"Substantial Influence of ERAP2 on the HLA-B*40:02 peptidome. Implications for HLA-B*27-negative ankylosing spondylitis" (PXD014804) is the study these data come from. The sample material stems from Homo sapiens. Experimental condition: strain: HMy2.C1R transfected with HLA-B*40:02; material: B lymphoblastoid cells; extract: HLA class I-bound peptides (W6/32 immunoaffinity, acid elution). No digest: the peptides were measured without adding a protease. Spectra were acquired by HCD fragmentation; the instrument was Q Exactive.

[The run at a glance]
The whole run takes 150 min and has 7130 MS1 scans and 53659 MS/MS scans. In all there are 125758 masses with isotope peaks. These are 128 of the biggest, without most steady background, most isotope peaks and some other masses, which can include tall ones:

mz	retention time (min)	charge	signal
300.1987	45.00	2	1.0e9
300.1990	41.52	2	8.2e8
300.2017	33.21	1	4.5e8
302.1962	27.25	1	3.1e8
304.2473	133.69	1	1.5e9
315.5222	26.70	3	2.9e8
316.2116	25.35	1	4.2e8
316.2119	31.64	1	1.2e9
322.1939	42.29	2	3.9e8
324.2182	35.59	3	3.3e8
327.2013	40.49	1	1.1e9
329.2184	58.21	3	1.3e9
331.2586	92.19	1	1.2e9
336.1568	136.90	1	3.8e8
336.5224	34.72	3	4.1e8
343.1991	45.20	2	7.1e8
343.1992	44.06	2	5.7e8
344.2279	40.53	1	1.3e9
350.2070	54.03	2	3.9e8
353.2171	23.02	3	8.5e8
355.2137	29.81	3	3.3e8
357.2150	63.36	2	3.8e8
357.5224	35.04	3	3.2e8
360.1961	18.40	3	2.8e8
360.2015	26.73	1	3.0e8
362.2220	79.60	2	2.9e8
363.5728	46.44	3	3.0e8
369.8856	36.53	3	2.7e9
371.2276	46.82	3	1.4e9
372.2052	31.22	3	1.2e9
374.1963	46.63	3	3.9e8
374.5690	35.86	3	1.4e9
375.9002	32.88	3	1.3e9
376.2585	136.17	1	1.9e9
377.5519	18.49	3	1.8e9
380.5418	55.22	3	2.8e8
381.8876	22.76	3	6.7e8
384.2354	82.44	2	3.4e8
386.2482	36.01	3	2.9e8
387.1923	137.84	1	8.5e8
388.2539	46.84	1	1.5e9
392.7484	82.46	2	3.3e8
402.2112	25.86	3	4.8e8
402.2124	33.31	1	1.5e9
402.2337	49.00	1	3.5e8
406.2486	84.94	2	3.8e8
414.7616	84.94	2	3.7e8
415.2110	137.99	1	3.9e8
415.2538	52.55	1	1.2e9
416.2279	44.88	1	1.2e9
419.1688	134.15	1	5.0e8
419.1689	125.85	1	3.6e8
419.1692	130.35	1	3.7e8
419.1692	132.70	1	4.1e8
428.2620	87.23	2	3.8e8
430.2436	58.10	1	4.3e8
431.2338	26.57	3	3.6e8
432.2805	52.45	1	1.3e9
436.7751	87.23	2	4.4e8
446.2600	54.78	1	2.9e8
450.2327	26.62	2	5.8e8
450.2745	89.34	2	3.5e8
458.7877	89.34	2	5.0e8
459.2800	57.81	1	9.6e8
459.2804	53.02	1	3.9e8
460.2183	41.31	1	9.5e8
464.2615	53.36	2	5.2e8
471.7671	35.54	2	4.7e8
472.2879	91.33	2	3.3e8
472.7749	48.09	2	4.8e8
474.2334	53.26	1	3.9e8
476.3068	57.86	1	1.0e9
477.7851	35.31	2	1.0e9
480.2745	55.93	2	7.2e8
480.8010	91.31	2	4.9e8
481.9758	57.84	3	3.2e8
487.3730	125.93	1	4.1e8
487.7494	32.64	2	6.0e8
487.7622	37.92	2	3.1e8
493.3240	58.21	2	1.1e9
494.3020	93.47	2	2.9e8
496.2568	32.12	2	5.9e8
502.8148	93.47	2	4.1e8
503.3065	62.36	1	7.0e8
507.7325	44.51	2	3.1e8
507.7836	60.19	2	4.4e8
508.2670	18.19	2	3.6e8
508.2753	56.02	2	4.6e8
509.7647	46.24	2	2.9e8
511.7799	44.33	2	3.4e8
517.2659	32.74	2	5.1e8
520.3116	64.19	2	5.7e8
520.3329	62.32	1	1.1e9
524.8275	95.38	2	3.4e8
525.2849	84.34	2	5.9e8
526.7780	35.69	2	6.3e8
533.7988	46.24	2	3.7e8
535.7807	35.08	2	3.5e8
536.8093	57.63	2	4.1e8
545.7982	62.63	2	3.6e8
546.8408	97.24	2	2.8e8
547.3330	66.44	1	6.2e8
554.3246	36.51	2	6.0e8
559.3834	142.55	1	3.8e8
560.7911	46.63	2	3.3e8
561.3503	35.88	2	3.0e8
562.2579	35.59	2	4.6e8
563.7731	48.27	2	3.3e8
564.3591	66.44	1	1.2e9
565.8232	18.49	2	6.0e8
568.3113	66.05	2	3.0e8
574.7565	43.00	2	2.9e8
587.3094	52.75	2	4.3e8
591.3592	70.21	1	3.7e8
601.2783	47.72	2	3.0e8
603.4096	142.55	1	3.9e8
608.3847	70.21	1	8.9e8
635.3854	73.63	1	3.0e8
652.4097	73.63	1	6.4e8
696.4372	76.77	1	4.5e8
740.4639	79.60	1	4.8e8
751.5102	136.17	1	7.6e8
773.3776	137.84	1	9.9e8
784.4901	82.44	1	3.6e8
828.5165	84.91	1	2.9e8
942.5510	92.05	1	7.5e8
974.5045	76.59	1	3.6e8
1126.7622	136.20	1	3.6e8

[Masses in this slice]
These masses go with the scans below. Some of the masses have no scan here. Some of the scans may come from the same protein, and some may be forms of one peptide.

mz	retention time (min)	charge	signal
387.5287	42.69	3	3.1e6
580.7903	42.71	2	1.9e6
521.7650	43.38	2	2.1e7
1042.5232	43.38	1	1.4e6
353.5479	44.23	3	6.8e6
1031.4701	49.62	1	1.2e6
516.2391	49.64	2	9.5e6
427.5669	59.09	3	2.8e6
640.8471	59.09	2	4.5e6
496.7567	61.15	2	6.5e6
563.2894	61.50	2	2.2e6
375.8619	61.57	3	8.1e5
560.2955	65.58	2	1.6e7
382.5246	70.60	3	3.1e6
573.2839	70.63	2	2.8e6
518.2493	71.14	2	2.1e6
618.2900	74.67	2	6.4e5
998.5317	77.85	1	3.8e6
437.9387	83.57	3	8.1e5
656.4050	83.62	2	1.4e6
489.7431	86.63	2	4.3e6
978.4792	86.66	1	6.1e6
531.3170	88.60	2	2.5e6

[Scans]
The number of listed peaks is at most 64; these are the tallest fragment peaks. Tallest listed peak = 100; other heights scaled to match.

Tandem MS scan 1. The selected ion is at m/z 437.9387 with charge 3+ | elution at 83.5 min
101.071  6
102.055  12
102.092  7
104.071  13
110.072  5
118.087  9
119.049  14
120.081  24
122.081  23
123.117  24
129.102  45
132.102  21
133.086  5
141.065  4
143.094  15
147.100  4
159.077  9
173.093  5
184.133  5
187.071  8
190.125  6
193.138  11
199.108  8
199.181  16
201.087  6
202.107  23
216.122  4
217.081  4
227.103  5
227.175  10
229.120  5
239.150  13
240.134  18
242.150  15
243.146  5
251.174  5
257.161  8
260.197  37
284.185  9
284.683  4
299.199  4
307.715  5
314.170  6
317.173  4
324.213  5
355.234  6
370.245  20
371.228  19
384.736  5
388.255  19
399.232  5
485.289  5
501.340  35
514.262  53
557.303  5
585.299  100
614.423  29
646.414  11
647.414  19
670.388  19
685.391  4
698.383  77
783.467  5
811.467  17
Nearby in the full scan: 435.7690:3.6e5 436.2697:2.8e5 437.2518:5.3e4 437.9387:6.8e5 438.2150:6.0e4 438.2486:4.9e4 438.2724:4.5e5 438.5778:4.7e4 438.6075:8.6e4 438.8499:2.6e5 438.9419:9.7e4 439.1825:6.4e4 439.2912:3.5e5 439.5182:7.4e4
Marked peaks:
m/z 101.07: Q immonium
m/z 102.06: E immonium
m/z 132.10: y1
m/z 159.08: int DA-CO
m/z 187.07: int DA
m/z 199.18: int LL-CO
m/z 227.18: int LL
m/z 229.12: int LD
m/z 242.15: int IQ
m/z 251.17: y4++
m/z 257.16: int QK
m/z 260.20: y2
m/z 299.20: y5-NH3++
m/z 307.72: y5++
m/z 355.23: int LIQ
m/z 370.25: y3-H2O
m/z 371.23: y3-NH3
m/z 388.26: y3
m/z 399.23: b3
m/z 501.34: y4
m/z 514.26: b4
m/z 557.30: a5
m/z 585.30: b5
m/z 614.42: y5
m/z 670.39: a6
m/z 698.38: b6
m/z 783.47: a7
m/z 811.47: b7
Putative peptide: RELDALLIQKL
How sure: 0.99

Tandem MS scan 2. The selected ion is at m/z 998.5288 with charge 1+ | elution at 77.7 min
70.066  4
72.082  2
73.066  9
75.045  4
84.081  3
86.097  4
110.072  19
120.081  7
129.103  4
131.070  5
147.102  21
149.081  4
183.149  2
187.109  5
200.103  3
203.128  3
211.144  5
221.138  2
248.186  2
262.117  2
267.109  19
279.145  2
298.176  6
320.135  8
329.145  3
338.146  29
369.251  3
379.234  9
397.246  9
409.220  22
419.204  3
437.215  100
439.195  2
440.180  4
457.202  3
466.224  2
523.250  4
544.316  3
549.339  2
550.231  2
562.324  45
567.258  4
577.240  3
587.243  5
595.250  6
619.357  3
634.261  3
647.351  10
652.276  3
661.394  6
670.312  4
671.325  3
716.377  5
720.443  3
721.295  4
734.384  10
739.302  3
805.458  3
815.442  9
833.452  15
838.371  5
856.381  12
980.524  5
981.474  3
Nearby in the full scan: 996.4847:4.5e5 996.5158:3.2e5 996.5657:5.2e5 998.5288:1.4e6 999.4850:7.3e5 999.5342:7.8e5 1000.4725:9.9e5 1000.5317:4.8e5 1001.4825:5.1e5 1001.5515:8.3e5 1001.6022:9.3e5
Marked peaks:
m/z 70.07: P immonium
m/z 72.08: V immonium
m/z 86.10: L/I immonium
m/z 110.07: H immonium
m/z 120.08: F immonium
m/z 183.15: int PL-CO
m/z 187.11: int SV
m/z 211.14: int PL
m/z 267.11: b2
m/z 298.18: int PLS
m/z 338.15: b3
m/z 397.25: int VPLS
m/z 409.22: a4
m/z 419.20: b4-H2O
m/z 437.22: b4
m/z 544.32: y5-H2O
m/z 562.32: y5
m/z 619.36: a6
m/z 647.35: b6
m/z 661.39: y6
m/z 716.38: b7-H2O
m/z 734.38: b7
m/z 805.46: a8
m/z 815.44: b8-H2O
m/z 833.45: b8
m/z 980.52: precursor-H2O
Putative peptide: HEAVPLSVF
How sure: 0.99

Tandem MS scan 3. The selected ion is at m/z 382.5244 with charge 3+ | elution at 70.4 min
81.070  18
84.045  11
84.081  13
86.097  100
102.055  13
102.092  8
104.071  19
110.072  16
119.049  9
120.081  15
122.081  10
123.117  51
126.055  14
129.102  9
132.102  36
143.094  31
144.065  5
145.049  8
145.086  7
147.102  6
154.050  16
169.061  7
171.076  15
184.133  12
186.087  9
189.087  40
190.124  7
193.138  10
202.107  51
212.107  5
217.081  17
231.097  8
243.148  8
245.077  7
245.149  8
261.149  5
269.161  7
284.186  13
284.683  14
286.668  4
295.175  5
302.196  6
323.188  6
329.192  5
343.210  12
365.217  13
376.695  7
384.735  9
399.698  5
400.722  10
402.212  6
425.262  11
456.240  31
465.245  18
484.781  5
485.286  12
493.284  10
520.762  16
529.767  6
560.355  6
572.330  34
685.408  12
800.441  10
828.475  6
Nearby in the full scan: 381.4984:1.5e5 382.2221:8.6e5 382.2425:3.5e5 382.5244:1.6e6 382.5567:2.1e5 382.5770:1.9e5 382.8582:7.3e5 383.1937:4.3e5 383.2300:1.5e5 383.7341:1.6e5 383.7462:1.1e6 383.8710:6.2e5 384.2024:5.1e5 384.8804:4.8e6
Marked peaks:
m/z 84.05: E-H2O immonium
m/z 86.10: L/I immonium
m/z 102.06: E immonium
m/z 110.07: H immonium
m/z 120.08: F immonium
m/z 132.10: y1
m/z 189.09: a2
m/z 217.08: b2
m/z 245.08: int ED
m/z 269.16: y2
m/z 286.67: y4++
m/z 343.21: y5++
m/z 400.72: y6++
m/z 425.26: y3
m/z 456.24: y7-H2O++
m/z 465.25: y7++
m/z 520.76: y8-H2O++
m/z 529.77: y8++
m/z 572.33: y4
m/z 685.41: y5
m/z 800.44: y6
Putative peptide: SEEDIFRHL
How sure: 0.99

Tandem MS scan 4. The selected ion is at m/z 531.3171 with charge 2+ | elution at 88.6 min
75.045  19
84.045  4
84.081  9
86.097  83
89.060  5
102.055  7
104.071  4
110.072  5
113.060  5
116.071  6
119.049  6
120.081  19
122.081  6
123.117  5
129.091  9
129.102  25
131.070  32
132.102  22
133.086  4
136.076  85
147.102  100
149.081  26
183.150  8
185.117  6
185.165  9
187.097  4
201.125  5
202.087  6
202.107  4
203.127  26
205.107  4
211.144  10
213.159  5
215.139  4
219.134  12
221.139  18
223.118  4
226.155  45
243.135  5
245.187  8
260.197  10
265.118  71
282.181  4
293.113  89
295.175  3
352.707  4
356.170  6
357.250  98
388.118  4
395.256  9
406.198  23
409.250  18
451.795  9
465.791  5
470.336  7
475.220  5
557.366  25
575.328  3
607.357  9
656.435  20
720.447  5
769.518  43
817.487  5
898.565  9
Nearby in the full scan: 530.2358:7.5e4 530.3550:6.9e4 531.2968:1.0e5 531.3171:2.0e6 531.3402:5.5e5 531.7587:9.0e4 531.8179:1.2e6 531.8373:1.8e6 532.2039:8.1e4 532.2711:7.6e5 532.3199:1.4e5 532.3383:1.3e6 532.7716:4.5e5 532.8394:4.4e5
Marked peaks:
m/z 84.05: E-H2O immonium
m/z 84.08: K-NH3 immonium
m/z 86.10: L/I immonium
m/z 102.06: E immonium
m/z 132.10: y1
m/z 136.08: Y immonium
m/z 183.15: int IP-CO
m/z 185.17: int LV-CO
m/z 201.13: int SI
m/z 211.14: int IP
m/z 213.16: int LV
m/z 215.14: int EL-CO
m/z 226.16: int PK
m/z 243.14: int EL
m/z 260.20: y2
m/z 265.12: a2
m/z 293.11: b2
m/z 357.25: y3
m/z 406.20: b3
m/z 470.34: y4
m/z 557.37: y5
m/z 656.44: y6
m/z 769.52: y7
m/z 898.57: y8
Putative peptide: YELVSIPKL
How sure: 0.99

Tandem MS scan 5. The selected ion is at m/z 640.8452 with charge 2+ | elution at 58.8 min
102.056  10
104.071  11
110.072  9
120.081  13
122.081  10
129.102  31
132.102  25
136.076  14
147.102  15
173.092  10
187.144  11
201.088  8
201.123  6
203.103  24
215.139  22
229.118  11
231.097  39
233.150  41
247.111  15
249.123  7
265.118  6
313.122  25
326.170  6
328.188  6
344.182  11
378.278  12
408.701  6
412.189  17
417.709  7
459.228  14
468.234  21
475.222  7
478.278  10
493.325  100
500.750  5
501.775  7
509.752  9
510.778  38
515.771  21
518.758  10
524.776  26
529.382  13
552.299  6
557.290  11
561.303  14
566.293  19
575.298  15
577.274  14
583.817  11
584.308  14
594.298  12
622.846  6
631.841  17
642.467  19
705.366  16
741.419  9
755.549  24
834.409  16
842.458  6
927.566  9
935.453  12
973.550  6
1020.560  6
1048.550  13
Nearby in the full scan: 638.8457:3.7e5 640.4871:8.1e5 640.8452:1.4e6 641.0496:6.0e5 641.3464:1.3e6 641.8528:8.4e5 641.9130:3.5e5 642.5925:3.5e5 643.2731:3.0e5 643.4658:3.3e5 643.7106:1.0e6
Marked peaks:
m/z 102.06: E immonium
m/z 120.08: F immonium
m/z 132.10: y1
m/z 215.14: y2-H2O
m/z 233.15: y2
m/z 344.18: b6-H2O++
m/z 408.70: b7-H2O++
m/z 412.19: b4-H2O
m/z 417.71: b7++
m/z 459.23: b8-H2O++
m/z 468.23: b8++
m/z 515.77: b9-H2O++
m/z 524.78: b9++
m/z 566.29: b10-H2O++
m/z 575.30: b10++
m/z 577.27: b5
m/z 631.84: precursor-H2O++
m/z 705.37: b6
m/z 834.41: b7
m/z 935.45: b8
m/z 1048.55: b9
Putative peptide: REGSFKETITL
How sure: 0.99

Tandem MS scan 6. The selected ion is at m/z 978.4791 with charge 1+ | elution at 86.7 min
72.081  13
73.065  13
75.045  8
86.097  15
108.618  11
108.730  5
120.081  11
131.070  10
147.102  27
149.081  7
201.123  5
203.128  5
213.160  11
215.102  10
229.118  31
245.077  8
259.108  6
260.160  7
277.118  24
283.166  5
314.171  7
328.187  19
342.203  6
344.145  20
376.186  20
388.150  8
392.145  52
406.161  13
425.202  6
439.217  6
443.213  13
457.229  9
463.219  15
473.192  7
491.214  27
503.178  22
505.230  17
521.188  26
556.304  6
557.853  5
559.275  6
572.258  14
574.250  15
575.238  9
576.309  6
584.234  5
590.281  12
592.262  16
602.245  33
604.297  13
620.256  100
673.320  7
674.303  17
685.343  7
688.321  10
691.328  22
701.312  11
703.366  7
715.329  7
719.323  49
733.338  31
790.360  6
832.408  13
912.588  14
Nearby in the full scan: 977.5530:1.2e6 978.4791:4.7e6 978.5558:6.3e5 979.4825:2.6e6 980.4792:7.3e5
Marked peaks:
m/z 72.08: V immonium
m/z 86.10: L/I immonium
m/z 120.08: F immonium
m/z 201.12: a2
m/z 229.12: b2
m/z 260.16: y3
m/z 328.19: int DVL
m/z 344.15: int EDV
m/z 376.19: b3
m/z 388.15: int EFE-H2O
m/z 392.15: int FED
m/z 406.16: int EFE
m/z 457.23: int EDVL
m/z 491.21: int FEDV
m/z 505.23: b4
m/z 521.19: int EFED
m/z 592.26: a5
m/z 602.25: b5-H2O
m/z 620.26: b5
m/z 691.33: a6
m/z 701.31: b6-H2O
m/z 719.32: b6
m/z 832.41: b7
Putative peptide: VEFEDVLGA
How sure: 0.99

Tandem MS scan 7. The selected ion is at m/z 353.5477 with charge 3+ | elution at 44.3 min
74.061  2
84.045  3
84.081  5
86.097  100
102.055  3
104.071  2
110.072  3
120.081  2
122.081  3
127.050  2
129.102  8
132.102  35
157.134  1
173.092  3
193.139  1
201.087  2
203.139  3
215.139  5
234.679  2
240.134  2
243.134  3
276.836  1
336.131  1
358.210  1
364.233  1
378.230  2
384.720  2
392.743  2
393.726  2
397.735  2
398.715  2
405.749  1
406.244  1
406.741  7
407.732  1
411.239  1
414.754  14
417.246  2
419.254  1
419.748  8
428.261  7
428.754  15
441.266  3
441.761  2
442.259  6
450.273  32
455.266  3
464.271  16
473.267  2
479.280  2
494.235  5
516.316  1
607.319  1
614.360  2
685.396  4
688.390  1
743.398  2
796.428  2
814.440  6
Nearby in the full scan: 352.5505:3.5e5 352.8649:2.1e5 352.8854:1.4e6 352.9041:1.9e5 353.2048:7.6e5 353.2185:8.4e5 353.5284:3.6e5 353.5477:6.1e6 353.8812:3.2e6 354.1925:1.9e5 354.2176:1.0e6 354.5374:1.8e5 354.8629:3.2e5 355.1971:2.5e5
Marked peaks:
m/z 74.06: T immonium
m/z 84.05: E-H2O immonium
m/z 84.08: K-NH3 immonium
m/z 86.10: L/I immonium
m/z 102.06: E immonium
m/z 132.10: y1
m/z 203.14: y2
m/z 215.14: a2
m/z 243.13: b2
m/z 419.75: b7-H2O++
m/z 428.75: b7++
m/z 455.27: b8-H2O++
m/z 464.27: b8++
m/z 473.27: y8++
m/z 688.39: y6
m/z 743.40: b6
Putative peptide: IEKRDTLAL
How sure: 0.75

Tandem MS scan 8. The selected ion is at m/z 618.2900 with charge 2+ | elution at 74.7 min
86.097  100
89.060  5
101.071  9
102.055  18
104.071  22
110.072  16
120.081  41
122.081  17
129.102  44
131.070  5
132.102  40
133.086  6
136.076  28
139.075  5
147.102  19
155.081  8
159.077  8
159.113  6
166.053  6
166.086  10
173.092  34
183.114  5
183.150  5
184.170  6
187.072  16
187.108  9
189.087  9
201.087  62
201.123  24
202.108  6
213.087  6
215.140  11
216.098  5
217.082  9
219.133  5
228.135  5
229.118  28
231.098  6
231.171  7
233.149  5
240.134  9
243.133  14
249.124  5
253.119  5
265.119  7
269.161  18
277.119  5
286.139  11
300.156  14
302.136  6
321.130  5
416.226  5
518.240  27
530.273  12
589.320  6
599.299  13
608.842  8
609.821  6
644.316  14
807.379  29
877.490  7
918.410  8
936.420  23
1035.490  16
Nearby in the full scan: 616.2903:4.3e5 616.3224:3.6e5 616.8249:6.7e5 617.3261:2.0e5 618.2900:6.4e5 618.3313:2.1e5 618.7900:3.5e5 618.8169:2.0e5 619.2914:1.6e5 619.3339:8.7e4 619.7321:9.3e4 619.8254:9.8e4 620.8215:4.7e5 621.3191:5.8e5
Marked peaks:
m/z 86.10: L/I immonium
m/z 102.06: E immonium
m/z 110.07: H immonium
m/z 120.08: F immonium
m/z 132.10: y1
m/z 136.08: Y immonium
m/z 173.09: a2
m/z 201.09: b2
m/z 201.12: int EV-CO
m/z 229.12: int EV
m/z 269.16: y2
m/z 300.16: b3
m/z 416.23: y3
m/z 530.27: y5
m/z 644.32: y6
m/z 807.38: y7
m/z 918.41: y8-H2O
m/z 936.42: y8
m/z 1035.49: y9
Putative peptide: AEVEYNGGFHL
How sure: 0.99

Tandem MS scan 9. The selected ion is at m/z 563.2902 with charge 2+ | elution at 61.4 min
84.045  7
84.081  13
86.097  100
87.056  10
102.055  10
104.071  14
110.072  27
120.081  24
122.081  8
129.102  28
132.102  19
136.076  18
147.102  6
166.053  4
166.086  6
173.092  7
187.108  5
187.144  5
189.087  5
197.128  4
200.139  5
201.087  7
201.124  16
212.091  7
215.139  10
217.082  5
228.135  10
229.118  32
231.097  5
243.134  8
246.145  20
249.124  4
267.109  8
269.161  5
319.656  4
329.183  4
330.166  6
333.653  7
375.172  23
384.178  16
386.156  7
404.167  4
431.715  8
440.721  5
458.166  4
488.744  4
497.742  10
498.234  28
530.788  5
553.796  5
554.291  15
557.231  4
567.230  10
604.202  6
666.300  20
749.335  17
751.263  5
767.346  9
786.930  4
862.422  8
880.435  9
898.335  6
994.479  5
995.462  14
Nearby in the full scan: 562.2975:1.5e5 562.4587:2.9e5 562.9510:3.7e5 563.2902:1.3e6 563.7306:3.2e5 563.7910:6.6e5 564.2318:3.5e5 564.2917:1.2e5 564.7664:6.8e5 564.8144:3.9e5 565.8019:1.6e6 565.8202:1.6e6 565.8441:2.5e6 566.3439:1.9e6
Marked peaks:
m/z 84.05: E-H2O immonium
m/z 86.10: L/I immonium
m/z 87.06: N immonium
m/z 102.06: E immonium
m/z 110.07: H immonium
m/z 132.10: y1
m/z 136.08: Y immonium
m/z 187.14: int TL-CO
m/z 197.13: int TL-H2O
m/z 201.12: int VT
m/z 215.14: int TL
m/z 228.14: y2-H2O
m/z 229.12: y2-NH3
m/z 246.15: y2
m/z 267.11: b2
m/z 329.18: int TLN
m/z 333.65: b5++
m/z 375.17: b6-H2O++
m/z 384.18: b6++
m/z 386.16: b3-H2O
m/z 404.17: b3
m/z 431.72: b7-H2O++
m/z 440.72: b7++
m/z 497.74: b8++
m/z 567.23: b4
m/z 666.30: b5
m/z 749.34: b6-H2O
m/z 767.35: b6
m/z 862.42: b7-H2O
m/z 880.44: b7
m/z 994.48: b8
Putative peptide: HEHYVTLNL
How sure: 0.99

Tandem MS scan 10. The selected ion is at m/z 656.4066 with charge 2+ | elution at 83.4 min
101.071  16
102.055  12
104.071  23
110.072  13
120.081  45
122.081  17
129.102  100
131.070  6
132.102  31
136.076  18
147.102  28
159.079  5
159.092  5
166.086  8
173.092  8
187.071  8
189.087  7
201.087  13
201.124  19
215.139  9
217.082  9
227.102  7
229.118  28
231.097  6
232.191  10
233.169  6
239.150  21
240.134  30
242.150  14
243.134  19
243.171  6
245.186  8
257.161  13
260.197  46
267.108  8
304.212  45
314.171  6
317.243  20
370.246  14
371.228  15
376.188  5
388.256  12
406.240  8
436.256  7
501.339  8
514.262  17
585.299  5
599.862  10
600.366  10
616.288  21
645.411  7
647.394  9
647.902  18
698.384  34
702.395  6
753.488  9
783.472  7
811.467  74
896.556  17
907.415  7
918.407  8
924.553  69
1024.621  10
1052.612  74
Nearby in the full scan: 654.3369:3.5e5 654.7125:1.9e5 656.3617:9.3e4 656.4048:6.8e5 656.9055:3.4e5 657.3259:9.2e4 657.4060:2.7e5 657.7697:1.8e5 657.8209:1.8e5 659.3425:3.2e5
Same neutral mass as scan 1, in a different charge state and at about the same time. The peaks in common include scan 1's b4, b5, b6, b7, y1, y2, y3 and y4.
Marked peaks:
m/z 101.07: Q immonium
m/z 102.06: E immonium
m/z 132.10: y1
m/z 243.17: y2-NH3
m/z 260.20: y2
m/z 370.25: y3-H2O
m/z 371.23: y3-NH3
m/z 388.26: y3
m/z 406.24: b7++
m/z 501.34: y4
m/z 514.26: b4
m/z 585.30: b5
m/z 647.39: precursor-H2O++
m/z 698.38: b6
m/z 783.47: a7
m/z 811.47: b7
m/z 896.56: a8
m/z 924.55: b8
m/z 1024.62: a9
m/z 1052.61: b9
Putative peptide: RELDALLIQKL
How sure: 0.99

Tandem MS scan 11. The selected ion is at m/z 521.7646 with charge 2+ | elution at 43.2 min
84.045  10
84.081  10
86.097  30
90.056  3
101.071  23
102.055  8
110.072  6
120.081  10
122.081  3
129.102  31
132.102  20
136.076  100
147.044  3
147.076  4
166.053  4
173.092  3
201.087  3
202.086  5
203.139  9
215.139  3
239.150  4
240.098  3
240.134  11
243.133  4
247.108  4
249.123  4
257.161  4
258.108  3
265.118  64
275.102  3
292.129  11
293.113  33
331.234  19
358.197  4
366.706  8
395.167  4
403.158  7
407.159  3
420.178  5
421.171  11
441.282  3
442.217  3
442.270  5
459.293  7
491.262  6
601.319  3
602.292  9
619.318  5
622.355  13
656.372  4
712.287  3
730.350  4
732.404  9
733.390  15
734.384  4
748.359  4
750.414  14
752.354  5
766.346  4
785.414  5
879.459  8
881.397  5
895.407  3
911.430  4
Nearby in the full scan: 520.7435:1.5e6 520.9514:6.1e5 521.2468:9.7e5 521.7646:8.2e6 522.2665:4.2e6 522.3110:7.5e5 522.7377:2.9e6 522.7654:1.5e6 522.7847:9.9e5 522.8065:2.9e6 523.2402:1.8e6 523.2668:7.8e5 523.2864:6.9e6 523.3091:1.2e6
Marked peaks:
m/z 84.05: E-H2O immonium
m/z 84.08: K-NH3 immonium
m/z 86.10: L/I immonium
m/z 101.07: Q immonium
m/z 102.06: E immonium
m/z 132.10: y1
m/z 136.08: Y immonium
m/z 203.14: y2
m/z 240.10: int EQ-H2O
m/z 257.16: int QK
m/z 258.11: int EQ
m/z 265.12: a2
m/z 275.10: b2-H2O
m/z 292.13: int QY
m/z 293.11: b2
m/z 331.23: y3
m/z 403.16: b3-H2O
m/z 421.17: b3
m/z 441.28: y4-H2O
m/z 442.27: y4-NH3
m/z 459.29: y4
m/z 491.26: int YQKA
m/z 622.36: y5
m/z 712.29: b5
m/z 733.39: y6-NH3
m/z 750.41: y6
m/z 879.46: y7
m/z 911.43: b7
Putative peptide: YEQYQKAL
How sure: 0.99

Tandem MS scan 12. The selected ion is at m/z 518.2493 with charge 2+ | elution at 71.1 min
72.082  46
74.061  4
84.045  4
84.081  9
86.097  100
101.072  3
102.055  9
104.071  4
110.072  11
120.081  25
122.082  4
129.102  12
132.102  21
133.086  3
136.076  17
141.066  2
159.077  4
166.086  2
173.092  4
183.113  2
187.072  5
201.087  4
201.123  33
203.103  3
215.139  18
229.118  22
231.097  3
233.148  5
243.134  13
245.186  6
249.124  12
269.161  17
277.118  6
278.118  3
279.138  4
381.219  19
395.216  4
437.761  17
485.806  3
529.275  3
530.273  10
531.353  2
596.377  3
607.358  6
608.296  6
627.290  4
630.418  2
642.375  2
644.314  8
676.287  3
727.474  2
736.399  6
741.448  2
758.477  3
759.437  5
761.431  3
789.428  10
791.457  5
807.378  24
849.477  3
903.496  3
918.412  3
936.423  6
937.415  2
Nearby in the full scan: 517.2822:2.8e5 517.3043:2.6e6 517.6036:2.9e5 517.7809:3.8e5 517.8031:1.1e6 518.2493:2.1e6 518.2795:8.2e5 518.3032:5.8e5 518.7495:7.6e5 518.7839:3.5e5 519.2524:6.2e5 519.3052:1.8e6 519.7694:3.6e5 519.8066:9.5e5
Against scan 8, the neutral mass is about 200.08 Da lighter. The peaks in common include scan 8's y1, y2, y5, y6, y7 and y8.
Marked peaks:
m/z 72.08: V immonium
m/z 84.05: E-H2O immonium
m/z 86.10: L/I immonium
m/z 102.06: E immonium
m/z 110.07: H immonium
m/z 120.08: F immonium
m/z 132.10: y1
m/z 136.08: Y immonium
m/z 201.12: a2
m/z 229.12: b2
m/z 269.16: y2
m/z 530.27: y5
m/z 627.29: y6-NH3
m/z 644.31: y6
m/z 807.38: y7
m/z 918.41: y8-H2O
m/z 936.42: y8
Putative peptide: VEYNGGFHL
How sure: 0.99

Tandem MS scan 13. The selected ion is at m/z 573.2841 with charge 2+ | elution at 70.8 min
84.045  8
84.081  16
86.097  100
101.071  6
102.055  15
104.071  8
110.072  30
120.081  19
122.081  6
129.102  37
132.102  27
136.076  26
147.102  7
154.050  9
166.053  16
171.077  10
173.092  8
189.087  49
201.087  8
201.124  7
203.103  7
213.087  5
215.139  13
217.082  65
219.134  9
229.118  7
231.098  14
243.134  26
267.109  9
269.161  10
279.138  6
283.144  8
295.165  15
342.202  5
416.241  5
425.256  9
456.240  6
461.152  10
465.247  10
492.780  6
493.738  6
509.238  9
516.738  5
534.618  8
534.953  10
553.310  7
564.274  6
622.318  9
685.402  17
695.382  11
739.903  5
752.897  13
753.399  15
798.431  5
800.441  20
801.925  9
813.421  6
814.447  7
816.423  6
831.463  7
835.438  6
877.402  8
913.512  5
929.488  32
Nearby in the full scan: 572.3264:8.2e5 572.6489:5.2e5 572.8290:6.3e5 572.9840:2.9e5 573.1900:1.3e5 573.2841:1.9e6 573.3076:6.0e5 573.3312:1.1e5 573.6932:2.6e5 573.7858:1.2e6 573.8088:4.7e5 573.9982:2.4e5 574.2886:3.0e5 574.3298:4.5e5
The same neutral mass as scan 3, at another charge and at about the same time. Shared peaks include that scan's b2, y1, y2, y6 and y7++.
Marked peaks:
m/z 84.05: E-H2O immonium
m/z 86.10: L/I immonium
m/z 102.06: E immonium
m/z 110.07: H immonium
m/z 120.08: F immonium
m/z 132.10: y1
m/z 189.09: a2
m/z 201.12: int DI-CO
m/z 217.08: b2
m/z 229.12: int DI
m/z 269.16: y2
m/z 456.24: y7-H2O++
m/z 461.15: b4
m/z 465.25: y7++
m/z 564.27: precursor-H2O++
m/z 800.44: y6
m/z 877.40: b7
m/z 929.49: y7
Putative peptide: SEEDIFRHL
How sure: 0.99

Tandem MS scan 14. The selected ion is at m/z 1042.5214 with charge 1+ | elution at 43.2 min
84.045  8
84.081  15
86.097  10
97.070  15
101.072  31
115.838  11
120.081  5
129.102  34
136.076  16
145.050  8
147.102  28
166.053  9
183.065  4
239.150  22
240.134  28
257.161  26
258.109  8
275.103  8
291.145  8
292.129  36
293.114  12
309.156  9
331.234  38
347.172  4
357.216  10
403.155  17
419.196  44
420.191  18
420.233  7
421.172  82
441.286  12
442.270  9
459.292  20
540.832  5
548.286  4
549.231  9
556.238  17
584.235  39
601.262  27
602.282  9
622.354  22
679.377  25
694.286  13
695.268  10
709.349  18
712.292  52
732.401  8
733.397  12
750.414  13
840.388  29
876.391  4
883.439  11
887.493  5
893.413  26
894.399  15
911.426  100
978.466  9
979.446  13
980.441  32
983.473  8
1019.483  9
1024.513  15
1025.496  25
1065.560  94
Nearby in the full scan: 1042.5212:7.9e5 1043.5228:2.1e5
Same neutral mass as scan 11, at another charge and at about the same time. Recurring here: that scan's b2, b3, b5, b7, y3, y4, y5 and y6.
Marked peaks:
m/z 84.05: E-H2O immonium
m/z 84.08: K-NH3 immonium
m/z 86.10: L/I immonium
m/z 101.07: Q immonium
m/z 136.08: Y immonium
m/z 257.16: int QK
m/z 258.11: int EQ
m/z 292.13: int QY
m/z 293.11: b2
m/z 331.23: y3
m/z 420.19: int QYQ
m/z 421.17: b3
m/z 442.27: y4-NH3
m/z 459.29: y4
m/z 548.29: int QYQK
m/z 549.23: int EQYQ
m/z 556.24: a4
m/z 584.24: b4
m/z 622.35: y5
m/z 694.29: b5-H2O
m/z 695.27: b5-NH3
m/z 712.29: b5
m/z 750.41: y6
m/z 840.39: b6
m/z 893.41: b7-H2O
m/z 894.40: b7-NH3
m/z 911.43: b7
m/z 1024.51: precursor-H2O
m/z 1025.50: precursor-NH3
Putative peptide: YEQYQKAL
How sure: 0.99

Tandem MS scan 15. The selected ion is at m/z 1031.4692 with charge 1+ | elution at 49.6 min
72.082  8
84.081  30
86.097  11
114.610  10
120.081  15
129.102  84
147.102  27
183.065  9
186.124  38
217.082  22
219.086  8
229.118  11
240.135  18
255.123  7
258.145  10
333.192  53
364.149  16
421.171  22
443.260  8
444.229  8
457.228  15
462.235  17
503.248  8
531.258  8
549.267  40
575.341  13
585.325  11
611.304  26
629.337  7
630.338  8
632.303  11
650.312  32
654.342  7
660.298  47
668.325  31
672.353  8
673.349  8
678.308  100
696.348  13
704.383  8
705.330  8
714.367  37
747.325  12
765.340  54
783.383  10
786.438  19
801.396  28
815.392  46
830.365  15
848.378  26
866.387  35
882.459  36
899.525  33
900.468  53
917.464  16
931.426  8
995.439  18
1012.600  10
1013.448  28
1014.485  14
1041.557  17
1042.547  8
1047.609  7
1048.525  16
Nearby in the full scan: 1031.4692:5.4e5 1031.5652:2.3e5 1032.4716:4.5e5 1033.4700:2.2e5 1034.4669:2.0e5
Marked peaks:
m/z 84.08: K-NH3 immonium
m/z 120.08: F immonium
m/z 186.12: int GK
m/z 217.08: b2
m/z 240.14: int KE-H2O
m/z 258.15: int KE
m/z 333.19: int FGK
m/z 364.15: b3
m/z 421.17: b4
m/z 462.24: int EFGK
m/z 531.26: b5-H2O
m/z 549.27: b5
m/z 611.30: y5
m/z 650.31: y6-H2O
m/z 660.30: b6-H2O
m/z 668.33: y6
m/z 678.31: b6
m/z 747.33: b7-H2O
m/z 765.34: b7
m/z 815.39: y7
m/z 848.38: b8-H2O
m/z 866.39: b8
m/z 1013.45: precursor-H2O
Putative peptide: SEFGKESTF
How sure: 0.99

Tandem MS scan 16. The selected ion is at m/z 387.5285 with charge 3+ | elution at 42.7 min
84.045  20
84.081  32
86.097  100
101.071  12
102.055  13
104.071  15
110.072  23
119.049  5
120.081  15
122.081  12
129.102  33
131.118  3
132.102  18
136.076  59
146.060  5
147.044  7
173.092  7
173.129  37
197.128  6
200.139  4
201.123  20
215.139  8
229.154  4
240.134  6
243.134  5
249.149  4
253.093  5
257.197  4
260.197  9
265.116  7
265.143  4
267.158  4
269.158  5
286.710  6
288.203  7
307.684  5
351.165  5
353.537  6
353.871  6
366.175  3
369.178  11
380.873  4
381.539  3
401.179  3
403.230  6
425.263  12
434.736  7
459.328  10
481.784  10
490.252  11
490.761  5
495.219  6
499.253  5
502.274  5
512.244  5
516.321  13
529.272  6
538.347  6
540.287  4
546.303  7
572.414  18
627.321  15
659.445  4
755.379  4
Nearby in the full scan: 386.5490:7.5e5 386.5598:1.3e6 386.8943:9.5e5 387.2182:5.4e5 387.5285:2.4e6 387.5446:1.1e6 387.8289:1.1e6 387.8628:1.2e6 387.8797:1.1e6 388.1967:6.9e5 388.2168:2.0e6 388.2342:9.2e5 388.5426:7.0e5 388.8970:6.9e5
Marked peaks:
m/z 84.05: E-H2O immonium
m/z 86.10: L/I immonium
m/z 101.07: Q immonium
m/z 102.06: E immonium
m/z 110.07: H immonium
m/z 132.10: y1
m/z 136.08: Y immonium
m/z 265.12: a2
m/z 288.20: y2
m/z 403.23: y3
m/z 434.74: y7++
m/z 490.25: y8-H2O++
m/z 499.25: y8++
m/z 540.29: y4
m/z 627.32: y5
m/z 755.38: y6
Putative peptide: YELQSHDRL
How sure: 0.99

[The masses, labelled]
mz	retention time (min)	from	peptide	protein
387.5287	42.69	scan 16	YELQSHDRL	ZNF106
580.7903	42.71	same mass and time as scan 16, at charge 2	YELQSHDRL	ZNF106
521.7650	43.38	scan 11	YEQYQKAL	NCLN
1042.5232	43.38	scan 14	YEQYQKAL	NCLN
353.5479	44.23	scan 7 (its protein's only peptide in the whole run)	IEKRDTLAL (uncertain)	CCDC86, if the peptide is right (rests on one peptide)
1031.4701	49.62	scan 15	SEFGKESTF	PRR14L
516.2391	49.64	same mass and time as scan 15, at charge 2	SEFGKESTF	PRR14L
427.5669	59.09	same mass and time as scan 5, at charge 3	REGSFKETITL	INTS13
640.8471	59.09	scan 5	REGSFKETITL	INTS13
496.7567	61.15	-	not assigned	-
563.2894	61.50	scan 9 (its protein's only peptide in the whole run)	HEHYVTLNL	DOCK6 (or a close relative) (rests on one peptide)
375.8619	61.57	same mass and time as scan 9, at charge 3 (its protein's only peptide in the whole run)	HEHYVTLNL	DOCK6 (or a close relative) (rests on one peptide)
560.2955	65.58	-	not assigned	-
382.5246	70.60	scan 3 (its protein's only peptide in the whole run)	SEEDIFRHL	POLM (rests on one peptide)
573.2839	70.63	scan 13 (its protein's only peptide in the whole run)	SEEDIFRHL	POLM (rests on one peptide)
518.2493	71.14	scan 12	VEYNGGFHL	PDZD8
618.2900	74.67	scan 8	AEVEYNGGFHL	PDZD8
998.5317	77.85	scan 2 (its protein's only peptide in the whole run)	HEAVPLSVF	TPGS1 (rests on one peptide)
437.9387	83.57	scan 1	RELDALLIQKL	PRR14L
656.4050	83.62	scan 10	RELDALLIQKL	PRR14L
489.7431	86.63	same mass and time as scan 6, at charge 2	VEFEDVLGA	HNRNPL
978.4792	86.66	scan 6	VEFEDVLGA	HNRNPL
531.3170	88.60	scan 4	YELVSIPKL	PSME4

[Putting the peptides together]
- Scans 1, 10 and 15: 2 peptides of Protein PRR14L (PRR14L, Q5THK1). These scans cover residues 1206-1214 and 2122-2132 of its 2151 residues.
- Scans 8 and 12: 2 peptides of PDZ domain-containing protein 8 (PDZD8, Q8NEN9). These scans cover residues 194-204 of its 1154 residues.